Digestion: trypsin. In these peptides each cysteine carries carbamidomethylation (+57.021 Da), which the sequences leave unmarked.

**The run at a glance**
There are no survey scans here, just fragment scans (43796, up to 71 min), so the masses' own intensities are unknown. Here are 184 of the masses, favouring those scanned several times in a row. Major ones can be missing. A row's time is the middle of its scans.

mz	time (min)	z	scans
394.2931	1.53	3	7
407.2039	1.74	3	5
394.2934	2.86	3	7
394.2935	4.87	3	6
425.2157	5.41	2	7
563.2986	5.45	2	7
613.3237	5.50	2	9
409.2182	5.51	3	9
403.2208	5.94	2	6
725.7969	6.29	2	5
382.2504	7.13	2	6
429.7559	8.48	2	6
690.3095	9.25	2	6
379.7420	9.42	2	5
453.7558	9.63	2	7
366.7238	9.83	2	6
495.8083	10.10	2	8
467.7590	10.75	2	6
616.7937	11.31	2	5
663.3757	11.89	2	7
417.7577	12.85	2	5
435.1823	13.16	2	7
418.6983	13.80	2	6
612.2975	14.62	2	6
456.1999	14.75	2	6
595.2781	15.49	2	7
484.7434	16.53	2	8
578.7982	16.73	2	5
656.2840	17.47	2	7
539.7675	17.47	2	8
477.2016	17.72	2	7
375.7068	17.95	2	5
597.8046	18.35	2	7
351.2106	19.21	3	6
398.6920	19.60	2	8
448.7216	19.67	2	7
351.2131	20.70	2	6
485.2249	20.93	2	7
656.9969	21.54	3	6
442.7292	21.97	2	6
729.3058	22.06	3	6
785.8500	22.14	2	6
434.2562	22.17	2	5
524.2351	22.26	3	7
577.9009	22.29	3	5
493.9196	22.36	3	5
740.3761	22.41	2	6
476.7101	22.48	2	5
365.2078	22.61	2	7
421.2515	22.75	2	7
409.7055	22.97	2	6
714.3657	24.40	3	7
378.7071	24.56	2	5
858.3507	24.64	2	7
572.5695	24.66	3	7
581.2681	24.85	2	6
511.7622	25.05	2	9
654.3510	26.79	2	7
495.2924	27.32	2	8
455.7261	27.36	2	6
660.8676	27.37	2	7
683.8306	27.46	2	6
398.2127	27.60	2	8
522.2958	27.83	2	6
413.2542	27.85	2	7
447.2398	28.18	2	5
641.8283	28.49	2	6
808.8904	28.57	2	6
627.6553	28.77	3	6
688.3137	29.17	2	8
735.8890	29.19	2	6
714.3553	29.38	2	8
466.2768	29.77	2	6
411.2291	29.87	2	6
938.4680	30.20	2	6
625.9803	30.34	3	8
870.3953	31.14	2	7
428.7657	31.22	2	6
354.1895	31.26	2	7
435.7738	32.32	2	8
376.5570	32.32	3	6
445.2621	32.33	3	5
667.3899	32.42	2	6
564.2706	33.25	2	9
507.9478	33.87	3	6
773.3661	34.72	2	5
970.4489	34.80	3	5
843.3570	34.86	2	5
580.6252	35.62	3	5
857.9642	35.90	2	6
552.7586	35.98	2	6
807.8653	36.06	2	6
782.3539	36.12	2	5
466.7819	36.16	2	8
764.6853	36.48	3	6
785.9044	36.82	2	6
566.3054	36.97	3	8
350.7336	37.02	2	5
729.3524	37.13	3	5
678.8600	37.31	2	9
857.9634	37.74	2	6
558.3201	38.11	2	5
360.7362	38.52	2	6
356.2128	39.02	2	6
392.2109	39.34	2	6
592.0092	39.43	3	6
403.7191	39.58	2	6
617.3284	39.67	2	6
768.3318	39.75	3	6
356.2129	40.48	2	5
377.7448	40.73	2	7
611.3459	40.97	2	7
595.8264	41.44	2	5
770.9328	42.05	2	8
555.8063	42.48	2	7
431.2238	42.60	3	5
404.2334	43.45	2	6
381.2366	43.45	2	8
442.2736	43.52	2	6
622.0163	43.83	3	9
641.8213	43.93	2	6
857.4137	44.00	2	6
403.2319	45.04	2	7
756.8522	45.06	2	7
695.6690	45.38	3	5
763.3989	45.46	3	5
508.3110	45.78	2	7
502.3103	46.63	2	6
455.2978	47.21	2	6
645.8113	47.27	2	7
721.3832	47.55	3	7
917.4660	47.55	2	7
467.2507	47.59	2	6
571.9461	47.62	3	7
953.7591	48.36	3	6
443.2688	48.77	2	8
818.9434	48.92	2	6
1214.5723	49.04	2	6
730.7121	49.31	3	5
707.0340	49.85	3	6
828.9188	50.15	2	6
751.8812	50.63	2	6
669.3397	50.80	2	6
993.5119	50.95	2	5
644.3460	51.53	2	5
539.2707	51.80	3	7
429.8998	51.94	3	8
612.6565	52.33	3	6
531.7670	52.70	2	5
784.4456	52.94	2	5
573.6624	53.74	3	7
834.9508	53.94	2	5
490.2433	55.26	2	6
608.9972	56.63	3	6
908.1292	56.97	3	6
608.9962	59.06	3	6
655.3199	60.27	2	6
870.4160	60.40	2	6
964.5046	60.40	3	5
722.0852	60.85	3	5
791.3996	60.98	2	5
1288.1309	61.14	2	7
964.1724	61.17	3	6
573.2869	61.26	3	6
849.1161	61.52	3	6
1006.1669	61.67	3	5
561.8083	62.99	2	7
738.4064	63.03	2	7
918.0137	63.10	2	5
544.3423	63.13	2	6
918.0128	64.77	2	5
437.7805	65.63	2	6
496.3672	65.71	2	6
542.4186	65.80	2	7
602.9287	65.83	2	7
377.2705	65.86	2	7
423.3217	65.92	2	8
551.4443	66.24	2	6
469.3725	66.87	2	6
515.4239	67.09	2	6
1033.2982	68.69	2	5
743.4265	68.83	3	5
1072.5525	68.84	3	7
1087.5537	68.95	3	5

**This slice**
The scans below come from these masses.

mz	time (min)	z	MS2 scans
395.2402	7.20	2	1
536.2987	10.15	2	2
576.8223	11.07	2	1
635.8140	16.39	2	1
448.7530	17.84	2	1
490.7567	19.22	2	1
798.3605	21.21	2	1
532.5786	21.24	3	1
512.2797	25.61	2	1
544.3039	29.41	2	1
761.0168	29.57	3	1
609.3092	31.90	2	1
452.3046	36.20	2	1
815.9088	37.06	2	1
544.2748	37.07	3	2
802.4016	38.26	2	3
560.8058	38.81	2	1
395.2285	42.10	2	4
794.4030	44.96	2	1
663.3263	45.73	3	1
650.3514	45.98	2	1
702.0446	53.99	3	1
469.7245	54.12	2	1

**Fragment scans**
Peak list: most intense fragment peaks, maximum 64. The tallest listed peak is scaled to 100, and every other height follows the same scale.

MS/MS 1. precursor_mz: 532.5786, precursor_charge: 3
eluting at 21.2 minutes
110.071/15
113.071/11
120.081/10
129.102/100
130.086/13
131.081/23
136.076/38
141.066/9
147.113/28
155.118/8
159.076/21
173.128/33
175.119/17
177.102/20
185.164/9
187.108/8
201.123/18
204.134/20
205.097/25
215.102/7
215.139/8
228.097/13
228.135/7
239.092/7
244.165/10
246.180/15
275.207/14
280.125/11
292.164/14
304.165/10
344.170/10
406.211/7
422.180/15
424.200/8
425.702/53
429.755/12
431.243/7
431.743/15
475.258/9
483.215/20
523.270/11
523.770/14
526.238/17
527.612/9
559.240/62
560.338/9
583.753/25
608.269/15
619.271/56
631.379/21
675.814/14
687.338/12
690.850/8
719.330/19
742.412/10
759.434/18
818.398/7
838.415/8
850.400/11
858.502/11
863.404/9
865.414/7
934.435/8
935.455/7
Labelled peaks: [(147.113, "y1 +K"), (204.134, "y2 +G"), (406.211, "y4 +AM"), (608.269, "y6 +SD"), (865.414, "y8 +EK"), (526.238, "y10++ +AD"), (583.753, "y11++ +D"), (619.271, "y12++ +A"), (675.814, "y13++ +L"), (719.330, "y14++ +S"), (159.076, "b2 +GT"), (129.102, "y1-H2O"), (130.086, "y1-NH3"), (187.108, "y2-NH3"), (424.200, "y8-H2O++"), (141.066, "b2-H2O"), (228.097, "b3-H2O"), (131.081, "a2")]
Candidate sequences:
- GTSLADADEKSDAMGK: 99%

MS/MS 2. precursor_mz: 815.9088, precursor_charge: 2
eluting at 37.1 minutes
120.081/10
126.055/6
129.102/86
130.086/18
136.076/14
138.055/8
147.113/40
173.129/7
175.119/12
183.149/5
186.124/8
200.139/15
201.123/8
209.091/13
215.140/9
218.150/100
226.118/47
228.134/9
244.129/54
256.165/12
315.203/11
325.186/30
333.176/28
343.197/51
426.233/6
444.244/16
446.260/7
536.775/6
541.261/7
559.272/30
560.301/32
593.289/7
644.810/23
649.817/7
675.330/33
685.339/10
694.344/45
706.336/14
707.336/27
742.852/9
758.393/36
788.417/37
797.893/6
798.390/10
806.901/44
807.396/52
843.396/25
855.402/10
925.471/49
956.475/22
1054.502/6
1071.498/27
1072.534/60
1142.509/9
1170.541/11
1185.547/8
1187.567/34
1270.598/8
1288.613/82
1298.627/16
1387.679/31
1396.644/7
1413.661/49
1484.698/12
Labelled peaks: [(147.113, "y1 +K"), (218.150, "y2 +A"), (333.176, "y3 +D"), (446.260, "y4 +L"), (560.301, "y5 +N"), (675.330, "y6 +D"), (788.417, "y7 +L"), (925.471, "y8 +H"), (1072.534, "y9 +F"), (536.775, "y9++"), (1187.567, "y10 +D"), (1288.613, "y11 +T"), (644.810, "y11++"), (1387.679, "y12 +V"), (694.344, "y12++"), (758.393, "y13++ +K"), (244.129, "b2 +DK"), (343.197, "b3 +V"), (444.244, "b4 +T"), (559.272, "b5 +D"), (706.336, "b6 +F"), (843.396, "b7 +H"), (956.475, "b8 +L"), (1071.498, "b9 +D"), (1185.547, "b10 +N"), (1298.627, "b11 +L"), (649.817, "b11++"), (1413.661, "b12 +D"), (707.336, "b12++"), (1484.698, "b13 +A"), (742.852, "b13++"), (129.102, "y1-H2O"), (130.086, "y1-NH3"), (200.139, "y2-H2O"), (201.123, "y2-NH3"), (1170.541, "y10-NH3"), (1270.598, "y11-H2O"), (685.339, "y12-H2O++"), (226.118, "b2-H2O"), (325.186, "b3-H2O"), (426.233, "b4-H2O"), (541.261, "b5-H2O"), (1396.644, "b12-NH3"), (315.203, "a3"), (806.901, "parent-H2O++"), (807.396, "parent-NH3++"), (228.134, "internal NL"), (120.081, "imm(F)")]
Candidate sequences:
- DKVTDFHLDNLDAK: 99%

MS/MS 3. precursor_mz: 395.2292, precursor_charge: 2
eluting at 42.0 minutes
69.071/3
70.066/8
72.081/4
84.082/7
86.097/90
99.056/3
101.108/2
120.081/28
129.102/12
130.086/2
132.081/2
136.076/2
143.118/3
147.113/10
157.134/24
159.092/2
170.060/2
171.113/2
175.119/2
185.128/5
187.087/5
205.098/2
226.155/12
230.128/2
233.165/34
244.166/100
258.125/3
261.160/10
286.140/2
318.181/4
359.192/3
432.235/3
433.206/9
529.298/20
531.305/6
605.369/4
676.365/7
Labelled peaks: [(147.113, "y1 +K"), (244.166, "y2 +P"), (359.192, "y3 +D"), (529.298, "y5 +GI"), (676.365, "y6 +F"), (261.160, "b2 +IF"), (318.181, "b3 +G"), (129.102, "y1-H2O"), (130.086, "y1-NH3"), (226.155, "y2-H2O"), (233.165, "a2"), (143.118, "internal GI-CO"), (171.113, "internal GI"), (205.098, "internal FG"), (286.140, "internal GID"), (433.206, "internal FGID"), (70.066, "imm(P)"), (84.082, "imm(K-NH3)"), (86.097, "imm(L/I)"), (101.108, "imm(K)"), (120.081, "imm(F)")]
Candidate sequences:
- IFGIDPK: 99%

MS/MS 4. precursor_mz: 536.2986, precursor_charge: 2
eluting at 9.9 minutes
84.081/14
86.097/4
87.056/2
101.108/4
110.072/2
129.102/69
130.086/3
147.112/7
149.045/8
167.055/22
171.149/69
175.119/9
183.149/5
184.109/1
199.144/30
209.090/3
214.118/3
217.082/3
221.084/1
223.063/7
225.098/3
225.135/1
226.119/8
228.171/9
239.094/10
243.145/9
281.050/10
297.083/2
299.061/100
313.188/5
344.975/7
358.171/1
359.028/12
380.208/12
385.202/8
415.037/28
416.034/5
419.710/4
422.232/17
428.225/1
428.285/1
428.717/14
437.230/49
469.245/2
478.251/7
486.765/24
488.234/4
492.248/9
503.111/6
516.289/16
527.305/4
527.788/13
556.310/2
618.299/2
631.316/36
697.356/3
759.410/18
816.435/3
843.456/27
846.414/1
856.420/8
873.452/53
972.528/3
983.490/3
Labelled peaks: [(175.119, "y1 +R"), (516.289, "y4 +NNL"), (631.316, "y5 +D"), (759.410, "y6 +K"), (380.208, "y6++"), (873.452, "y7 +N"), (437.230, "y7++"), (972.528, "y8 +V"), (486.765, "y8++"), (199.144, "b2 +VV"), (313.188, "b3 +N"), (556.310, "b5 +KD"), (856.420, "y7-NH3"), (428.225, "y7-H2O++"), (428.717, "y7-NH3++"), (478.251, "y8-NH3++"), (171.149, "a2"), (527.788, "parent-NH3++"), (214.118, "internal VN"), (243.145, "internal NK"), (358.171, "internal NKD"), (84.081, "imm(K-NH3)"), (86.097, "imm(L/I)"), (87.056, "imm(N)"), (101.108, "imm(K)")]
Candidate sequences:
- VVNKDNNLR: 99%

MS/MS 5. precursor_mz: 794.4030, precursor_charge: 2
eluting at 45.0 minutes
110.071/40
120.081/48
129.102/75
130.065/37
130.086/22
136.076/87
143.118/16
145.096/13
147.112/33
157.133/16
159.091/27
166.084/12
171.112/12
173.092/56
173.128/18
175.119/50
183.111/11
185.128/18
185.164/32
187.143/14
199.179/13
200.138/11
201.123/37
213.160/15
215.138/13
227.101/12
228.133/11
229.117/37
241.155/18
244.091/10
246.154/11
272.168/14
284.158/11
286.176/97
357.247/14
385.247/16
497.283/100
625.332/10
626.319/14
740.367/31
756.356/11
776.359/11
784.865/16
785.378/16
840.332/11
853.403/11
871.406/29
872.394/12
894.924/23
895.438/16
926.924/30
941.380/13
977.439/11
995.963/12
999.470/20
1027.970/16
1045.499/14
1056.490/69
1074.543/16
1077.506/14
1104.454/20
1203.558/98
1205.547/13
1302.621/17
Labelled peaks: [(175.119, "y1 +R"), (246.154, "y2 +A"), (497.283, "y5 +PPG"), (626.319, "y6 +E"), (740.367, "y7 +N"), (871.406, "y8 +M"), (999.470, "y9 +Q"), (1056.490, "y10 +G"), (1203.558, "y11 +F"), (1302.621, "y12 +V"), (173.092, "b2 +TA"), (286.176, "b3 +L"), (385.247, "b4 +V"), (853.403, "y8-H2O"), (145.096, "a2"), (357.247, "a4"), (157.133, "internal AL-CO"), (185.128, "internal AL"), (185.164, "internal LV-CO"), (213.160, "internal LV"), (227.101, "internal EP"), (244.091, "internal NE"), (120.081, "imm(F)")]
Candidate sequences:
- TALVFGQMNEPPGAR: 99%

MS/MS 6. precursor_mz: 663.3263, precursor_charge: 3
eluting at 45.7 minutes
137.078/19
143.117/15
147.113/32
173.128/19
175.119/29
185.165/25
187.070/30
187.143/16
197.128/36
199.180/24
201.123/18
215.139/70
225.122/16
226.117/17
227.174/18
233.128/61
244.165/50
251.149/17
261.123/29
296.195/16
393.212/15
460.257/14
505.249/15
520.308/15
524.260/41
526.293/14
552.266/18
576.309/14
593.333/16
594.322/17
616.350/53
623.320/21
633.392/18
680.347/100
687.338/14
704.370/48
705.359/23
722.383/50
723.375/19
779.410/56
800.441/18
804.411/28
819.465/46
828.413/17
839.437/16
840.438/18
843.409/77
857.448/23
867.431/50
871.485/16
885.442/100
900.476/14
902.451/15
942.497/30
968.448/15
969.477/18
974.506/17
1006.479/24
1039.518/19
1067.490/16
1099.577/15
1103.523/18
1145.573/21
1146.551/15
Labelled peaks: [(147.113, "y1 +K"), (393.212, "y3 +M(ox)V"), (524.260, "y4 +M"), (623.320, "y5 +V"), (680.347, "y6 +G"), (843.409, "y7 +Y"), (1006.479, "y8 +Y"), (1103.523, "y9 +P"), (552.266, "y9++"), (594.322, "b5"), (722.383, "b6 +Q"), (885.442, "b7 +Y"), (1145.573, "b9 +PY"), (460.257, "y4-CH4SO"), (616.350, "y6-CH4SO"), (779.410, "y7-CH4SO"), (225.122, "b2-H2O"), (576.309, "b5-H2O"), (704.370, "b6-H2O"), (705.359, "b6-NH3"), (867.431, "b7-H2O"), (215.139, "a2"), (857.448, "a7"), (199.180, "internal IL-CO"), (227.174, "internal IL"), (233.128, "internal YP-CO"), (251.149, "internal LH"), (261.123, "internal YP")]
Candidate sequences:
- EILHTQYPYYGVMM(ox)VK: 90%
- EILHTQYPYYGVM(ox)MVK: 5%
The peaks do not settle the modification site.

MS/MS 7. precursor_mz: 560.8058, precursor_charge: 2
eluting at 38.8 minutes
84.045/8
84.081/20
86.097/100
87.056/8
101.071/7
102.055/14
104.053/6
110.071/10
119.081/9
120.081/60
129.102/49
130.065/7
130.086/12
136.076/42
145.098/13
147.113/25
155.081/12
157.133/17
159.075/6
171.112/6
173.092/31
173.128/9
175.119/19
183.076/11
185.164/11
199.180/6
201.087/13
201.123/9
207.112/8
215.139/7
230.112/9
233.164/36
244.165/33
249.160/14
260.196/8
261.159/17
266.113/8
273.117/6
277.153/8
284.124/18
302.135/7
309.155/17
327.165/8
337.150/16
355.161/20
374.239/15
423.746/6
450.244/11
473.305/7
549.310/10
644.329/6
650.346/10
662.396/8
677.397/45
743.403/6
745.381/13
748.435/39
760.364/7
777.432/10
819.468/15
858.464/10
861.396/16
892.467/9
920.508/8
Labelled peaks: [(147.113, "y1 +K"), (260.196, "y2 +L"), (374.239, "y3 +N"), (473.305, "y4 +V"), (677.397, "y6 +GF"), (748.435, "y7 +A"), (819.468, "y8 +A"), (920.508, "y9 +T"), (201.087, "b2 +EA"), (302.135, "b3 +T"), (861.396, "b9"), (129.102, "y1-H2O"), (130.086, "y1-NH3"), (183.076, "b2-H2O"), (284.124, "b3-H2O"), (355.161, "b4-H2O"), (102.055, "a1"), (173.092, "a2"), (84.045, "imm(E-H2O)"), (84.081, "imm(K-NH3)"), (86.097, "imm(L/I)"), (87.056, "imm(N)"), (120.081, "imm(F)")]
Candidate sequences:
- EATAAGFVNLK: 99%

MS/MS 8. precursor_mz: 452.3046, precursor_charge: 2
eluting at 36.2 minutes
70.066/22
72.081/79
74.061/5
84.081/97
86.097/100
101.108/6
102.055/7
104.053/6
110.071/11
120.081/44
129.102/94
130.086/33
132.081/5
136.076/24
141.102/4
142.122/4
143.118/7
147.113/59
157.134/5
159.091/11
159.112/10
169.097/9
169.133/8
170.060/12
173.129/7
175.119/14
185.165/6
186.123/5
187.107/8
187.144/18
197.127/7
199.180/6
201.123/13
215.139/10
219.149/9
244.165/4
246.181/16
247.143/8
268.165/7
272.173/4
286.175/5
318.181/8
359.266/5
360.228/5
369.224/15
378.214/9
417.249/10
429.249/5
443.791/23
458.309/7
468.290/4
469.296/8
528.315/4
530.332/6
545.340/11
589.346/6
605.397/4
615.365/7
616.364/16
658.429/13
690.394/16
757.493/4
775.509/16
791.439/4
Labelled peaks: [(147.113, "y1 +K"), (246.181, "y2 +V"), (359.266, "y3 +L"), (605.397, "y5 +FV"), (775.509, "y7 +GL"), (186.123, "b2 +KG"), (545.340, "b5 +LFV"), (658.429, "b6 +L"), (757.493, "b7 +V"), (129.102, "y1-H2O"), (130.086, "y1-NH3"), (169.097, "b2-NH3"), (429.249, "b4-NH3"), (528.315, "b5-NH3"), (101.108, "a1"), (443.791, "parent-NH3++"), (219.149, "internal FV-CO"), (247.143, "internal FV"), (318.181, "internal GLF"), (360.228, "internal LFV"), (417.249, "internal GLFV"), (72.081, "imm(V)"), (84.081, "imm(K-NH3)"), (86.097, "imm(L/I)"), (120.081, "imm(F)")]
Candidate sequences:
- KGLFVLVK: 65%
- KGIFVLVK: 35%
Mass alone cannot separate the I and L versions.

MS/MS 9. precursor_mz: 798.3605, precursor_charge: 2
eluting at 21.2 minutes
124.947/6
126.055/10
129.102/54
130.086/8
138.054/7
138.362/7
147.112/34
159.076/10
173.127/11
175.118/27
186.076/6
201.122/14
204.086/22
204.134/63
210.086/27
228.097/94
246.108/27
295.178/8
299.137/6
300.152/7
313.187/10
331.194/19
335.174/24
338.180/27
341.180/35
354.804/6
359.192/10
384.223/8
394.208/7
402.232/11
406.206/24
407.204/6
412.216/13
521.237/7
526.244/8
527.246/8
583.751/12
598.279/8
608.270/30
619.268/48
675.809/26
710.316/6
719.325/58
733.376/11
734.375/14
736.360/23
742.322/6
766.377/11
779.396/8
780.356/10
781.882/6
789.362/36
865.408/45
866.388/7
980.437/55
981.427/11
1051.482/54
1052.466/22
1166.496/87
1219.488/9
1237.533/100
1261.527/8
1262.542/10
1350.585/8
The same neutral mass as scan 1, in a different charge state and at about the same time. Recurring here: that scan's y4, y6, y8, y10++, y11++, y12++, y13++ and y14++.
Labelled peaks: [(147.112, "y1 +K"), (204.134, "y2 +G"), (335.174, "y3 +M"), (406.206, "y4 +A"), (521.237, "y5 +D"), (608.270, "y6 +S"), (736.360, "y7 +K"), (865.408, "y8 +E"), (980.437, "y9 +D"), (1051.482, "y10 +A"), (526.244, "y10++"), (1166.496, "y11 +D"), (583.751, "y11++"), (1237.533, "y12 +A"), (619.268, "y12++"), (675.809, "y13++ +L"), (719.325, "y14++ +S"), (159.076, "b2 +GT"), (246.108, "b3 +S"), (359.192, "b4 +L"), (129.102, "y1-H2O"), (130.086, "y1-NH3"), (710.316, "y14-H2O++"), (228.097, "b3-H2O"), (341.180, "b4-H2O"), (412.216, "b5-H2O"), (527.246, "b6-H2O"), (598.279, "b7-H2O"), (331.194, "a4"), (789.362, "parent-H2O++"), (173.127, "internal SL-CO"), (201.122, "internal SL"), (300.152, "internal LAD")]
Candidate sequences:
- GTSLADADEKSDAMGK: 90%

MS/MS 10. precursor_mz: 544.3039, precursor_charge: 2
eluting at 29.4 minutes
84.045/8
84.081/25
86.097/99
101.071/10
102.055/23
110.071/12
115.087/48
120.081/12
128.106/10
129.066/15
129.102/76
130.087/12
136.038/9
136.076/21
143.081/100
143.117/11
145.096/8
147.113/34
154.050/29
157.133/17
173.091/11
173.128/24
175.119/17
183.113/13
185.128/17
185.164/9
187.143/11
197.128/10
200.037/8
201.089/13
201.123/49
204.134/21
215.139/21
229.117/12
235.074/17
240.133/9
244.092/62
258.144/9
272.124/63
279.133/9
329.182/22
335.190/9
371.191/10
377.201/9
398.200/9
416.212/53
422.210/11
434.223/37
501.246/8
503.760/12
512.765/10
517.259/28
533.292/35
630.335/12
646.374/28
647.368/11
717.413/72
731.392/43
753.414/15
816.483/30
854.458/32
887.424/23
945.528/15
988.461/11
Labelled peaks: [(147.113, "y1 +K"), (377.201, "y3 +TE"), (434.223, "y4 +G"), (533.292, "y5 +V"), (646.374, "y6 +L"), (717.413, "y7 +A"), (816.483, "y8 +V"), (945.528, "y9 +E"), (143.081, "b2 +AA"), (272.124, "b3 +E"), (371.191, "b4 +V"), (129.102, "y1-H2O"), (130.087, "y1-NH3"), (258.144, "y2-H2O"), (416.212, "y4-H2O"), (115.087, "a2"), (157.133, "internal AL-CO"), (185.128, "internal AL"), (201.123, "internal EV-CO"), (229.117, "internal EV"), (84.045, "imm(E-H2O)"), (84.081, "imm(K-NH3)"), (86.097, "imm(L/I)"), (102.055, "imm(E)")]
Candidate sequences:
- AAEVALVGTEK: 99%

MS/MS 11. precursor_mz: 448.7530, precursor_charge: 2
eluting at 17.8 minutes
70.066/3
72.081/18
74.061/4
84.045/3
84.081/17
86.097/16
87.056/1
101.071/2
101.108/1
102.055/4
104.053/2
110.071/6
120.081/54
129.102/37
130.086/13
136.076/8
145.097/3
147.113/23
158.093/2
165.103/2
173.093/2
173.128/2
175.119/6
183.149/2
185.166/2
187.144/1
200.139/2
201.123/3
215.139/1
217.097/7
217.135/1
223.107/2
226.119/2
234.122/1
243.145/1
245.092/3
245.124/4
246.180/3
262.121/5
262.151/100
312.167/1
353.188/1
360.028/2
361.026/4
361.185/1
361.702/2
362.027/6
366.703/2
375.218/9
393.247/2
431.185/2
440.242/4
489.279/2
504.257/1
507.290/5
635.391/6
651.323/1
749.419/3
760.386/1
Labelled peaks: [(147.113, "y1 +K"), (246.180, "y2 +V"), (393.247, "y3 +F"), (507.290, "y4 +N"), (635.391, "y5 +K"), (749.419, "y6 +N"), (375.218, "y6++"), (262.121, "b2 +FN"), (504.257, "b4 +KN"), (651.323, "b5 +F"), (129.102, "y1-H2O"), (130.086, "y1-NH3"), (489.279, "y4-H2O"), (366.703, "y6-NH3++"), (245.092, "b2-NH3"), (234.122, "a2"), (440.242, "parent-NH3++"), (361.185, "internal NFV"), (72.081, "imm(V)"), (84.081, "imm(K-NH3)"), (87.056, "imm(N)"), (101.108, "imm(K)"), (120.081, "imm(F)")]
Candidate sequences:
- FNKNFVK: 99%

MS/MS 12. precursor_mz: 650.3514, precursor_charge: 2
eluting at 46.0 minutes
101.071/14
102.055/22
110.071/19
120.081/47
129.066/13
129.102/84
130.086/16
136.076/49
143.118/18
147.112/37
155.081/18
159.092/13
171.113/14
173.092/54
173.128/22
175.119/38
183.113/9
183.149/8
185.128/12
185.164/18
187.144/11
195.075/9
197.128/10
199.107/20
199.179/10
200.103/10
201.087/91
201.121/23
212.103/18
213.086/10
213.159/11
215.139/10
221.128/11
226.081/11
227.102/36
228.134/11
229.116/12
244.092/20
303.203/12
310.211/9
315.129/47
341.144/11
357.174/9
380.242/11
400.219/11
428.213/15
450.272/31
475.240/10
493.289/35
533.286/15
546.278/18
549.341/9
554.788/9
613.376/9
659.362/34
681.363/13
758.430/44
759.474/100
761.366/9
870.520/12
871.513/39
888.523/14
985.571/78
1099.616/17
Labelled peaks: [(147.112, "y1 +K"), (303.203, "y3 +GV"), (450.272, "y4 +F"), (549.341, "y5 +V"), (759.474, "y7 +PL"), (380.242, "y7++"), (888.523, "y8 +E"), (985.571, "y9 +P"), (493.289, "y9++"), (1099.616, "y10 +N"), (201.087, "b2 +AE"), (315.129, "b3 +N"), (129.102, "y1-H2O"), (130.086, "y1-NH3"), (173.092, "a2"), (185.164, "internal LV-CO"), (199.107, "internal PE-CO"), (212.103, "internal NP"), (213.159, "internal LV"), (226.081, "internal EN-H2O"), (227.102, "internal PE"), (244.092, "internal EN"), (310.211, "internal PLV"), (341.144, "internal ENP"), (102.055, "imm(E)"), (120.081, "imm(F)")]
Candidate sequences:
- AENPEPLVFGVK: 99%

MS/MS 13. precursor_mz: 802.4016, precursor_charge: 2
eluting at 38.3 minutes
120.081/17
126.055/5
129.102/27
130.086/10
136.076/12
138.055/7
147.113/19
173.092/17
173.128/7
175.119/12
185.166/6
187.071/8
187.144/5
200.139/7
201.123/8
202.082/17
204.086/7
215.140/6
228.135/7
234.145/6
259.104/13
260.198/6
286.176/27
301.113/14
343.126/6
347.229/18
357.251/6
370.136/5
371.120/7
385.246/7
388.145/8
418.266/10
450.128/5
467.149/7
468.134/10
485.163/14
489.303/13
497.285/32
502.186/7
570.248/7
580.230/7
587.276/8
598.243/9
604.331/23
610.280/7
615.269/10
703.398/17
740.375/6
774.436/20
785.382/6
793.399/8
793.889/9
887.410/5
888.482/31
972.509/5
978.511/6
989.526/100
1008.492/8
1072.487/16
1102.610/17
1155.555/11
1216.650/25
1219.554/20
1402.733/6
Labelled peaks: no ion series assigned
Candidate sequences: unknown

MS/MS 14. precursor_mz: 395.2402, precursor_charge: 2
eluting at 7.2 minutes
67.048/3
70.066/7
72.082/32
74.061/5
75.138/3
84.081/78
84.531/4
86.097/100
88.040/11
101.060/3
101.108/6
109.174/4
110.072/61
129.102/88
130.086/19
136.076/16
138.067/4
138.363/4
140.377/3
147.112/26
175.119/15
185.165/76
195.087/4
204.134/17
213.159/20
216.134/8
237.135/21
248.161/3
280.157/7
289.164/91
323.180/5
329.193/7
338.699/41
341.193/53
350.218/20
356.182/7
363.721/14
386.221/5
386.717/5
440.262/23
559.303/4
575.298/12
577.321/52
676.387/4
Labelled peaks: [(147.112, "y1 +K"), (204.134, "y2 +G"), (341.193, "y3 +H"), (440.262, "y4 +V"), (577.321, "y5 +H"), (289.164, "y5++"), (676.387, "y6 +V"), (338.699, "y6++"), (213.159, "b2 +IV"), (350.218, "b3 +H"), (129.102, "y1-H2O"), (130.086, "y1-NH3"), (323.180, "y3-H2O"), (185.165, "a2"), (195.087, "internal HG"), (237.135, "internal VH"), (72.082, "imm(V)"), (84.081, "imm(K-NH3)"), (86.097, "imm(L/I)"), (101.108, "imm(K)"), (110.072, "imm(H)")]
Candidate sequences:
- IVHVHGK: 99%

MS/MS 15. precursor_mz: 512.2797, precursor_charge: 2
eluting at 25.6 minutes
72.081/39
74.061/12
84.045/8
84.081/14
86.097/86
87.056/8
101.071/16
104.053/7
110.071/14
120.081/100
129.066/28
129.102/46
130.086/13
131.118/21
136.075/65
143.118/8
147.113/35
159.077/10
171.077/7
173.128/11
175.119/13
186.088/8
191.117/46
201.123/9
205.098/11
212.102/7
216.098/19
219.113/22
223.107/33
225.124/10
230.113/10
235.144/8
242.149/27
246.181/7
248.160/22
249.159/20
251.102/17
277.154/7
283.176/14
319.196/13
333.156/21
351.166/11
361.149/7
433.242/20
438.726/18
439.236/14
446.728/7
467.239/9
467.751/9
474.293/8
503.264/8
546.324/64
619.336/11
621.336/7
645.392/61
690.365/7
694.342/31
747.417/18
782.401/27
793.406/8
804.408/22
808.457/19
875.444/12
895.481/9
Labelled peaks: [(147.113, "y1 +K"), (248.160, "y2 +T"), (319.196, "y3 +A"), (433.242, "y4 +N"), (546.324, "y5 +L"), (645.392, "y6 +V"), (808.457, "y7 +Y"), (895.481, "y8 +S"), (129.066, "b2 +AG"), (216.098, "b3 +S"), (129.102, "y1-H2O"), (130.086, "y1-NH3"), (467.751, "y9-H2O++"), (361.149, "b4-H2O"), (101.071, "a2"), (186.088, "internal NA"), (223.107, "internal SY-CO"), (251.102, "internal SY"), (72.081, "imm(V)"), (74.061, "imm(T)"), (84.081, "imm(K-NH3)"), (86.097, "imm(L/I)"), (87.056, "imm(N)"), (136.075, "imm(Y)")]
Candidate sequences:
- AGSYVLNATK: 99%

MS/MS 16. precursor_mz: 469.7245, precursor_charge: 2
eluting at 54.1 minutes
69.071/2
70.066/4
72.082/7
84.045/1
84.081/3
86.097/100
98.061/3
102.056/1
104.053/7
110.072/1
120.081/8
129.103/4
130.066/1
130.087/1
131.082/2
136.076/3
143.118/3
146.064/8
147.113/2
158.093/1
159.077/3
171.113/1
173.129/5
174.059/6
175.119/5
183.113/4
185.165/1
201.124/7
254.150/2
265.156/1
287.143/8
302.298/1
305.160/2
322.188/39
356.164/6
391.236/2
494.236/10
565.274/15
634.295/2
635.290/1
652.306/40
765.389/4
Labelled peaks: [(175.119, "y1 +R"), (322.188, "y2 +F"), (494.236, "y4 +GD"), (565.274, "y5 +A"), (652.306, "y6 +S"), (765.389, "y7 +I"), (174.059, "b1 +(ac)-M"), (287.143, "b2 +I"), (158.093, "y1-NH3"), (305.160, "y2-NH3"), (634.295, "y6-H2O"), (356.164, "b3-H2O"), (146.064, "a1"), (131.082, "internal SA-CO"), (159.077, "internal SA"), (173.129, "internal IS-CO"), (183.113, "internal IS-H2O"), (201.124, "internal IS"), (86.097, "imm(L/I)"), (104.053, "imm(M)"), (120.081, "imm(F)")]
Candidate sequences:
- (ac)-MISAGDFR: 99%

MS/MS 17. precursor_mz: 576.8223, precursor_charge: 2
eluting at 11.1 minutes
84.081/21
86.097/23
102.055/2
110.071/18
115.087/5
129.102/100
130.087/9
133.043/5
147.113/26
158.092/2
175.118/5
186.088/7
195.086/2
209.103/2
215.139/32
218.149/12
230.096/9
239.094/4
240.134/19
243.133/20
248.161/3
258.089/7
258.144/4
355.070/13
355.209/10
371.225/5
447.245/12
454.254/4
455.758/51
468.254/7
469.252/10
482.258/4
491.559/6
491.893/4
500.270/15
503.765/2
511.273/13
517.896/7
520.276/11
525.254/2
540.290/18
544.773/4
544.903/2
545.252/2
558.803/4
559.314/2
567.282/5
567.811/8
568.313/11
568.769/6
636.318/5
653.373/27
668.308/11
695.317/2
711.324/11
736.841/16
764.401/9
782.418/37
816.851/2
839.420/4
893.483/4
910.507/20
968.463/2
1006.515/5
Labelled peaks: [(147.113, "y1 +K"), (218.149, "y2 +A"), (355.209, "y3 +H"), (469.252, "y4 +N"), (540.290, "y5 +A"), (653.373, "y6 +I"), (782.418, "y7 +E"), (910.507, "y8 +K"), (455.758, "y8++"), (520.276, "y9++ +E"), (243.133, "b2 +LE"), (371.225, "b3 +K"), (500.270, "b4 +E"), (468.254, "b8++"), (1006.515, "b9 +A"), (503.765, "b9++"), (129.102, "y1-H2O"), (130.087, "y1-NH3"), (764.401, "y7-H2O"), (893.483, "y8-NH3"), (447.245, "y8-NH3++"), (511.273, "y9-H2O++"), (482.258, "b4-H2O"), (215.139, "a2"), (567.811, "parent-H2O++"), (568.313, "parent-NH3++"), (158.092, "internal AN-CO"), (186.088, "internal AN"), (209.103, "internal HA"), (240.134, "internal EK-H2O"), (258.144, "internal EK"), (84.081, "imm(K-NH3)"), (86.097, "imm(L/I)"), (102.055, "imm(E)"), (110.071, "imm(H)")]
Candidate sequences:
- LEKEIANHAK: 99%

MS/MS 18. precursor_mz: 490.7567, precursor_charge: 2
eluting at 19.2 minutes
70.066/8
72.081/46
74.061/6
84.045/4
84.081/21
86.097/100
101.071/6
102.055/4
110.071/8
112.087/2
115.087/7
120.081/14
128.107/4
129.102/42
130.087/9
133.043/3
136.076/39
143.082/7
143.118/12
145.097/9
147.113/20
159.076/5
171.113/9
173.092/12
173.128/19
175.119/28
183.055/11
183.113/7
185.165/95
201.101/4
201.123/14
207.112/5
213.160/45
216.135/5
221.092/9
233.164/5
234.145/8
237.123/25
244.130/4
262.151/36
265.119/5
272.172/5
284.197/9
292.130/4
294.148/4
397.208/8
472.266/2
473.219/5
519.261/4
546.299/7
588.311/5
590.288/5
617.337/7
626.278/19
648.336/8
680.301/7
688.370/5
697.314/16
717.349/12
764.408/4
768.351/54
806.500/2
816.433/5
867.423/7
Labelled peaks: [(147.113, "y1 +K"), (234.145, "y2 +S"), (397.208, "y3 +Y"), (626.278, "y6 +GGD"), (697.314, "y7 +A"), (768.351, "y8 +A"), (867.423, "y9 +V"), (213.160, "b2 +IV"), (284.197, "b3 +A"), (129.102, "y1-H2O"), (130.087, "y1-NH3"), (216.135, "y2-H2O"), (185.165, "a2"), (115.087, "internal AA-CO"), (143.082, "internal AA"), (143.118, "internal VA-CO"), (171.113, "internal VA"), (72.081, "imm(V)"), (84.081, "imm(K-NH3)"), (86.097, "imm(L/I)"), (136.076, "imm(Y)")]
Candidate sequences:
- IVAAGGDYSK: 99%

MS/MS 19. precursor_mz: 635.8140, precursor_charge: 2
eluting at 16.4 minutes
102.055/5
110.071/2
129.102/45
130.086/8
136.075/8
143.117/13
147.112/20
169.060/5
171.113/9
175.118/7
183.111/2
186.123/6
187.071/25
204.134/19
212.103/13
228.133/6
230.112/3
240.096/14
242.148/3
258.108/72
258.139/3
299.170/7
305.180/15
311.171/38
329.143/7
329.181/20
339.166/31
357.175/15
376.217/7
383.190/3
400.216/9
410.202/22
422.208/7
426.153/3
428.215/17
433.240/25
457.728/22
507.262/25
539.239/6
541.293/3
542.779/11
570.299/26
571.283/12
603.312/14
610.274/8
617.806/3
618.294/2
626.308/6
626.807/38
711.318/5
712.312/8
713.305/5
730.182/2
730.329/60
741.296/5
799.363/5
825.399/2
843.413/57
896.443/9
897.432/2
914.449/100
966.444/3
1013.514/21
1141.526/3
Labelled peaks: [(147.112, "y1 +K"), (204.134, "y2 +G"), (305.180, "y3 +T"), (376.217, "y4 +A"), (433.240, "y5 +G"), (570.299, "y6 +H"), (730.329, "y7 +C"), (843.413, "y8 +I"), (422.208, "y8++"), (914.449, "y9 +A"), (457.728, "y9++"), (1013.514, "y10 +V"), (507.262, "y10++"), (542.779, "y11++ +A"), (187.071, "b2 +EG"), (258.108, "b3 +A"), (357.175, "b4 +V"), (428.215, "b5 +A"), (541.293, "b6 +I"), (966.444, "b10"), (129.102, "y1-H2O"), (130.086, "y1-NH3"), (186.123, "y2-H2O"), (712.312, "y7-H2O"), (713.305, "y7-NH3"), (825.399, "y8-H2O"), (896.443, "y9-H2O"), (169.060, "b2-H2O"), (240.096, "b3-H2O"), (339.166, "b4-H2O"), (410.202, "b5-H2O"), (102.055, "a1"), (230.112, "a3"), (329.181, "a4"), (400.216, "a5"), (626.807, "parent-H2O++"), (143.117, "internal AV-CO"), (171.113, "internal AV"), (228.133, "internal GAV"), (242.148, "internal AVA"), (299.170, "internal GAVA"), (426.153, "internal CHGA"), (110.071, "imm(H)")]
Candidate sequences:
- EGAVAICHGATGK: 99%

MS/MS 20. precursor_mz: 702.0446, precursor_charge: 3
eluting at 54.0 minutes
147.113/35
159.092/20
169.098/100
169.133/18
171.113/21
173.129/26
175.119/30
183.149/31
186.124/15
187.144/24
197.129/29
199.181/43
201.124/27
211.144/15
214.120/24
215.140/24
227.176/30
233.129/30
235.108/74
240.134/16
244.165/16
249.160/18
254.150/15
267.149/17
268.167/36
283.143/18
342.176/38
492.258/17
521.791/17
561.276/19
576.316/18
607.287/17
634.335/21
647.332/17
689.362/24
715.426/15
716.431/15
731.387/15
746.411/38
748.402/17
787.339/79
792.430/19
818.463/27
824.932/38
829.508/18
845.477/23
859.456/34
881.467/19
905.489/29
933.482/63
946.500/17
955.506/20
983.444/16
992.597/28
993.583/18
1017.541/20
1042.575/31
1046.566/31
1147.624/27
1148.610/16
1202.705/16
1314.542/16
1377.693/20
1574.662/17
Labelled peaks: [(175.119, "y1 +R"), (634.335, "y5"), (818.463, "y7 +AI"), (933.482, "y8 +D"), (1046.566, "y9 +L"), (1147.624, "y10 +T"), (1377.693, "y12 +TE"), (689.362, "y12++"), (824.932, "y15++ +GTI"), (881.467, "y16++ +I"), (214.120, "b2 +VN"), (342.176, "b3 +Q"), (186.124, "a2")]
Candidate sequences:
- VNQIGTITETLDAIEMAKR isolated at M+1: 99%

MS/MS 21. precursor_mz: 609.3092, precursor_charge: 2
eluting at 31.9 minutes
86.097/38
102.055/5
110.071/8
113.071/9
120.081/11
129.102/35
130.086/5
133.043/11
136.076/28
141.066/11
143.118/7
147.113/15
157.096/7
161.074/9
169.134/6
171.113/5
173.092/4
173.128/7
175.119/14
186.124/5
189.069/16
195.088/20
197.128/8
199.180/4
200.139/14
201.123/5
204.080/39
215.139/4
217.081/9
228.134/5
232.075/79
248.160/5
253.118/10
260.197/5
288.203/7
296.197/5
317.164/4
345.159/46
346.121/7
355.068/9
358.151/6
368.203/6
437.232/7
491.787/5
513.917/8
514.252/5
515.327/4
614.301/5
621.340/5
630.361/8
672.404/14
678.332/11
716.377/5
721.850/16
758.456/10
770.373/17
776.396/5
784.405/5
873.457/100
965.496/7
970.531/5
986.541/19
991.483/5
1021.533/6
Labelled peaks: [(253.118, "y2 +YA"), (873.457, "y8"), (437.232, "y8++"), (986.541, "y9 +L"), (232.075, "b2 +CA"), (345.159, "b3 +L"), (965.496, "b9"), (133.043, "a1"), (204.080, "a2"), (317.164, "a3"), (129.102, "internal GV-CO"), (157.096, "internal GV"), (368.203, "internal PNR"), (86.097, "imm(L/I)"), (136.076, "imm(Y)")]
Candidate sequences:
- CALPNRPGVYA: 30%

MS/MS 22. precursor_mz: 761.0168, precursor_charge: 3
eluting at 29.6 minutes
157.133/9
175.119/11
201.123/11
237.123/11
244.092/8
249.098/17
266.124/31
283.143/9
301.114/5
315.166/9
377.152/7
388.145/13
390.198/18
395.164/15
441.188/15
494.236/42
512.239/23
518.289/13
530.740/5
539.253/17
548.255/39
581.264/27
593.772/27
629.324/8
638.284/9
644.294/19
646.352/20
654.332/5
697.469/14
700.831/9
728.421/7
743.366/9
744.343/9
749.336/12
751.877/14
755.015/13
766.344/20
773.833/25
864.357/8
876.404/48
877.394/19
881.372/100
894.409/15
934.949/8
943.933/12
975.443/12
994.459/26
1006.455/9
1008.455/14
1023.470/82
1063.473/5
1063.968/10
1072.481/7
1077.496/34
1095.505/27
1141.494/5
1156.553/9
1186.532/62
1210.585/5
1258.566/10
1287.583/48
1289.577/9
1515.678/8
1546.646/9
Labelled peaks: [(390.198, "y3 +NEK"), (518.289, "y4 +K"), (646.352, "y5 +Q"), (876.404, "y7 +DD"), (1023.470, "y8 +F"), (512.239, "y8++"), (1186.532, "y9 +Y"), (593.772, "y9++"), (1287.583, "y10 +T"), (644.294, "y10++"), (700.831, "y11++ +L"), (1515.678, "y12 +D"), (894.409, "y15++ +SGQ"), (943.933, "y16++ +V"), (1008.455, "y17++ +E"), (1072.481, "y18++ +Q"), (266.124, "b2 +HQ"), (395.164, "b3 +E"), (494.236, "b4 +V"), (581.264, "b5 +S"), (638.284, "b6 +G"), (766.344, "b7 +Q"), (881.372, "b8 +D"), (441.188, "b8++"), (994.459, "b9 +L"), (1095.505, "b10 +T"), (548.255, "b10++"), (1258.566, "b11 +Y"), (629.324, "y5-NH3"), (315.166, "y5-NH3++"), (743.366, "y6-H2O"), (744.343, "y6-NH3"), (1006.455, "y8-NH3"), (934.949, "y16-H2O++"), (1063.473, "y18-H2O++"), (1063.968, "y18-NH3++"), (249.098, "b2-NH3"), (377.152, "b3-H2O"), (864.357, "b8-NH3"), (1077.496, "b10-H2O"), (539.253, "b10-H2O++"), (755.015, "parent-H2O+++"), (244.092, "internal QD"), (301.114, "internal GQD"), (388.145, "internal SGQD")]
Candidate sequences:
- HQEVSGQDLTYFDDQKNEK: 99%

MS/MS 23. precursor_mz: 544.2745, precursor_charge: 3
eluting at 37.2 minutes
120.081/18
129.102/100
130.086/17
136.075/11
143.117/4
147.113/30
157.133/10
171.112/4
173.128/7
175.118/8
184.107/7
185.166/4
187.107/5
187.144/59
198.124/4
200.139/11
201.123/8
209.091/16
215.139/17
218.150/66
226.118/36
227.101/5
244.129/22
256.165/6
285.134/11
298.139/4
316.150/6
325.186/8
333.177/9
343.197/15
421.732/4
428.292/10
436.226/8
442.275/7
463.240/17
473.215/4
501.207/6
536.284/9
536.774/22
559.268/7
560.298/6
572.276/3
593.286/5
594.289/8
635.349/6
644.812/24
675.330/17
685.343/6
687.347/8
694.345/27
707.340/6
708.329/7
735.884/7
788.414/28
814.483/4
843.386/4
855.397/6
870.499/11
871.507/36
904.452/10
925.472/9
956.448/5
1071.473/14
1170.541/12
Same neutral mass as scan 2, at another charge and at about the same time. Shared peaks include that scan's y3, y5, y6, y7, y8, y9++, y11++ and y12++.
Labelled peaks: [(147.113, "y1 +K"), (218.150, "y2 +A"), (333.177, "y3 +D"), (560.298, "y5 +NL"), (675.330, "y6 +D"), (788.414, "y7 +L"), (925.472, "y8 +H"), (463.240, "y8++"), (536.774, "y9++ +F"), (594.289, "y10++ +D"), (644.812, "y11++ +T"), (694.345, "y12++ +V"), (244.129, "b2 +DK"), (343.197, "b3 +V"), (559.268, "b5 +TD"), (707.340, "b12++"), (129.102, "y1-H2O"), (130.086, "y1-NH3"), (200.139, "y2-H2O"), (201.123, "y2-NH3"), (316.150, "y3-NH3"), (1170.541, "y10-NH3"), (685.343, "y12-H2O++"), (226.118, "b2-H2O"), (227.101, "b2-NH3"), (325.186, "b3-H2O"), (285.134, "internal FH"), (501.207, "internal TDFH"), (120.081, "imm(F)")]
Candidate sequences:
- DKVTDFHLDNLDAK: 99%

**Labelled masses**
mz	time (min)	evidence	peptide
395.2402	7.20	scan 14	IVHVHGK
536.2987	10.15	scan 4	VVNKDNNLR
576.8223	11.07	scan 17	LEKEIANHAK
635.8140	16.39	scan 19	EGAVAICHGATGK
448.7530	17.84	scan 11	FNKNFVK
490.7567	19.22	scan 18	IVAAGGDYSK
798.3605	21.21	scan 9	GTSLADADEKSDAMGK
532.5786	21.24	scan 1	GTSLADADEKSDAMGK
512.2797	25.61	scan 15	AGSYVLNATK
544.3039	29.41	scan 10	AAEVALVGTEK
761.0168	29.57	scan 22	HQEVSGQDLTYFDDQKNEK
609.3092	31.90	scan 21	CALPNRPGVYA (only a guess)
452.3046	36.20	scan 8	KGLFVLVK (I or L uncertain)
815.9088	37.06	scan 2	DKVTDFHLDNLDAK
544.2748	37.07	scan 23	DKVTDFHLDNLDAK
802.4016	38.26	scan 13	unlabelled
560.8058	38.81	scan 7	EATAAGFVNLK
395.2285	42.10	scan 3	IFGIDPK
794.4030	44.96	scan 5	TALVFGQMNEPPGAR
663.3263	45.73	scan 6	EILHTQYPYYGVMM(ox)VK (site uncertain)
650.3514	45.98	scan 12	AENPEPLVFGVK
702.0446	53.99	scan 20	VNQIGTITETLDAIEMAKR isolated at M+1
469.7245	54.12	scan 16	(ac)-MISAGDFR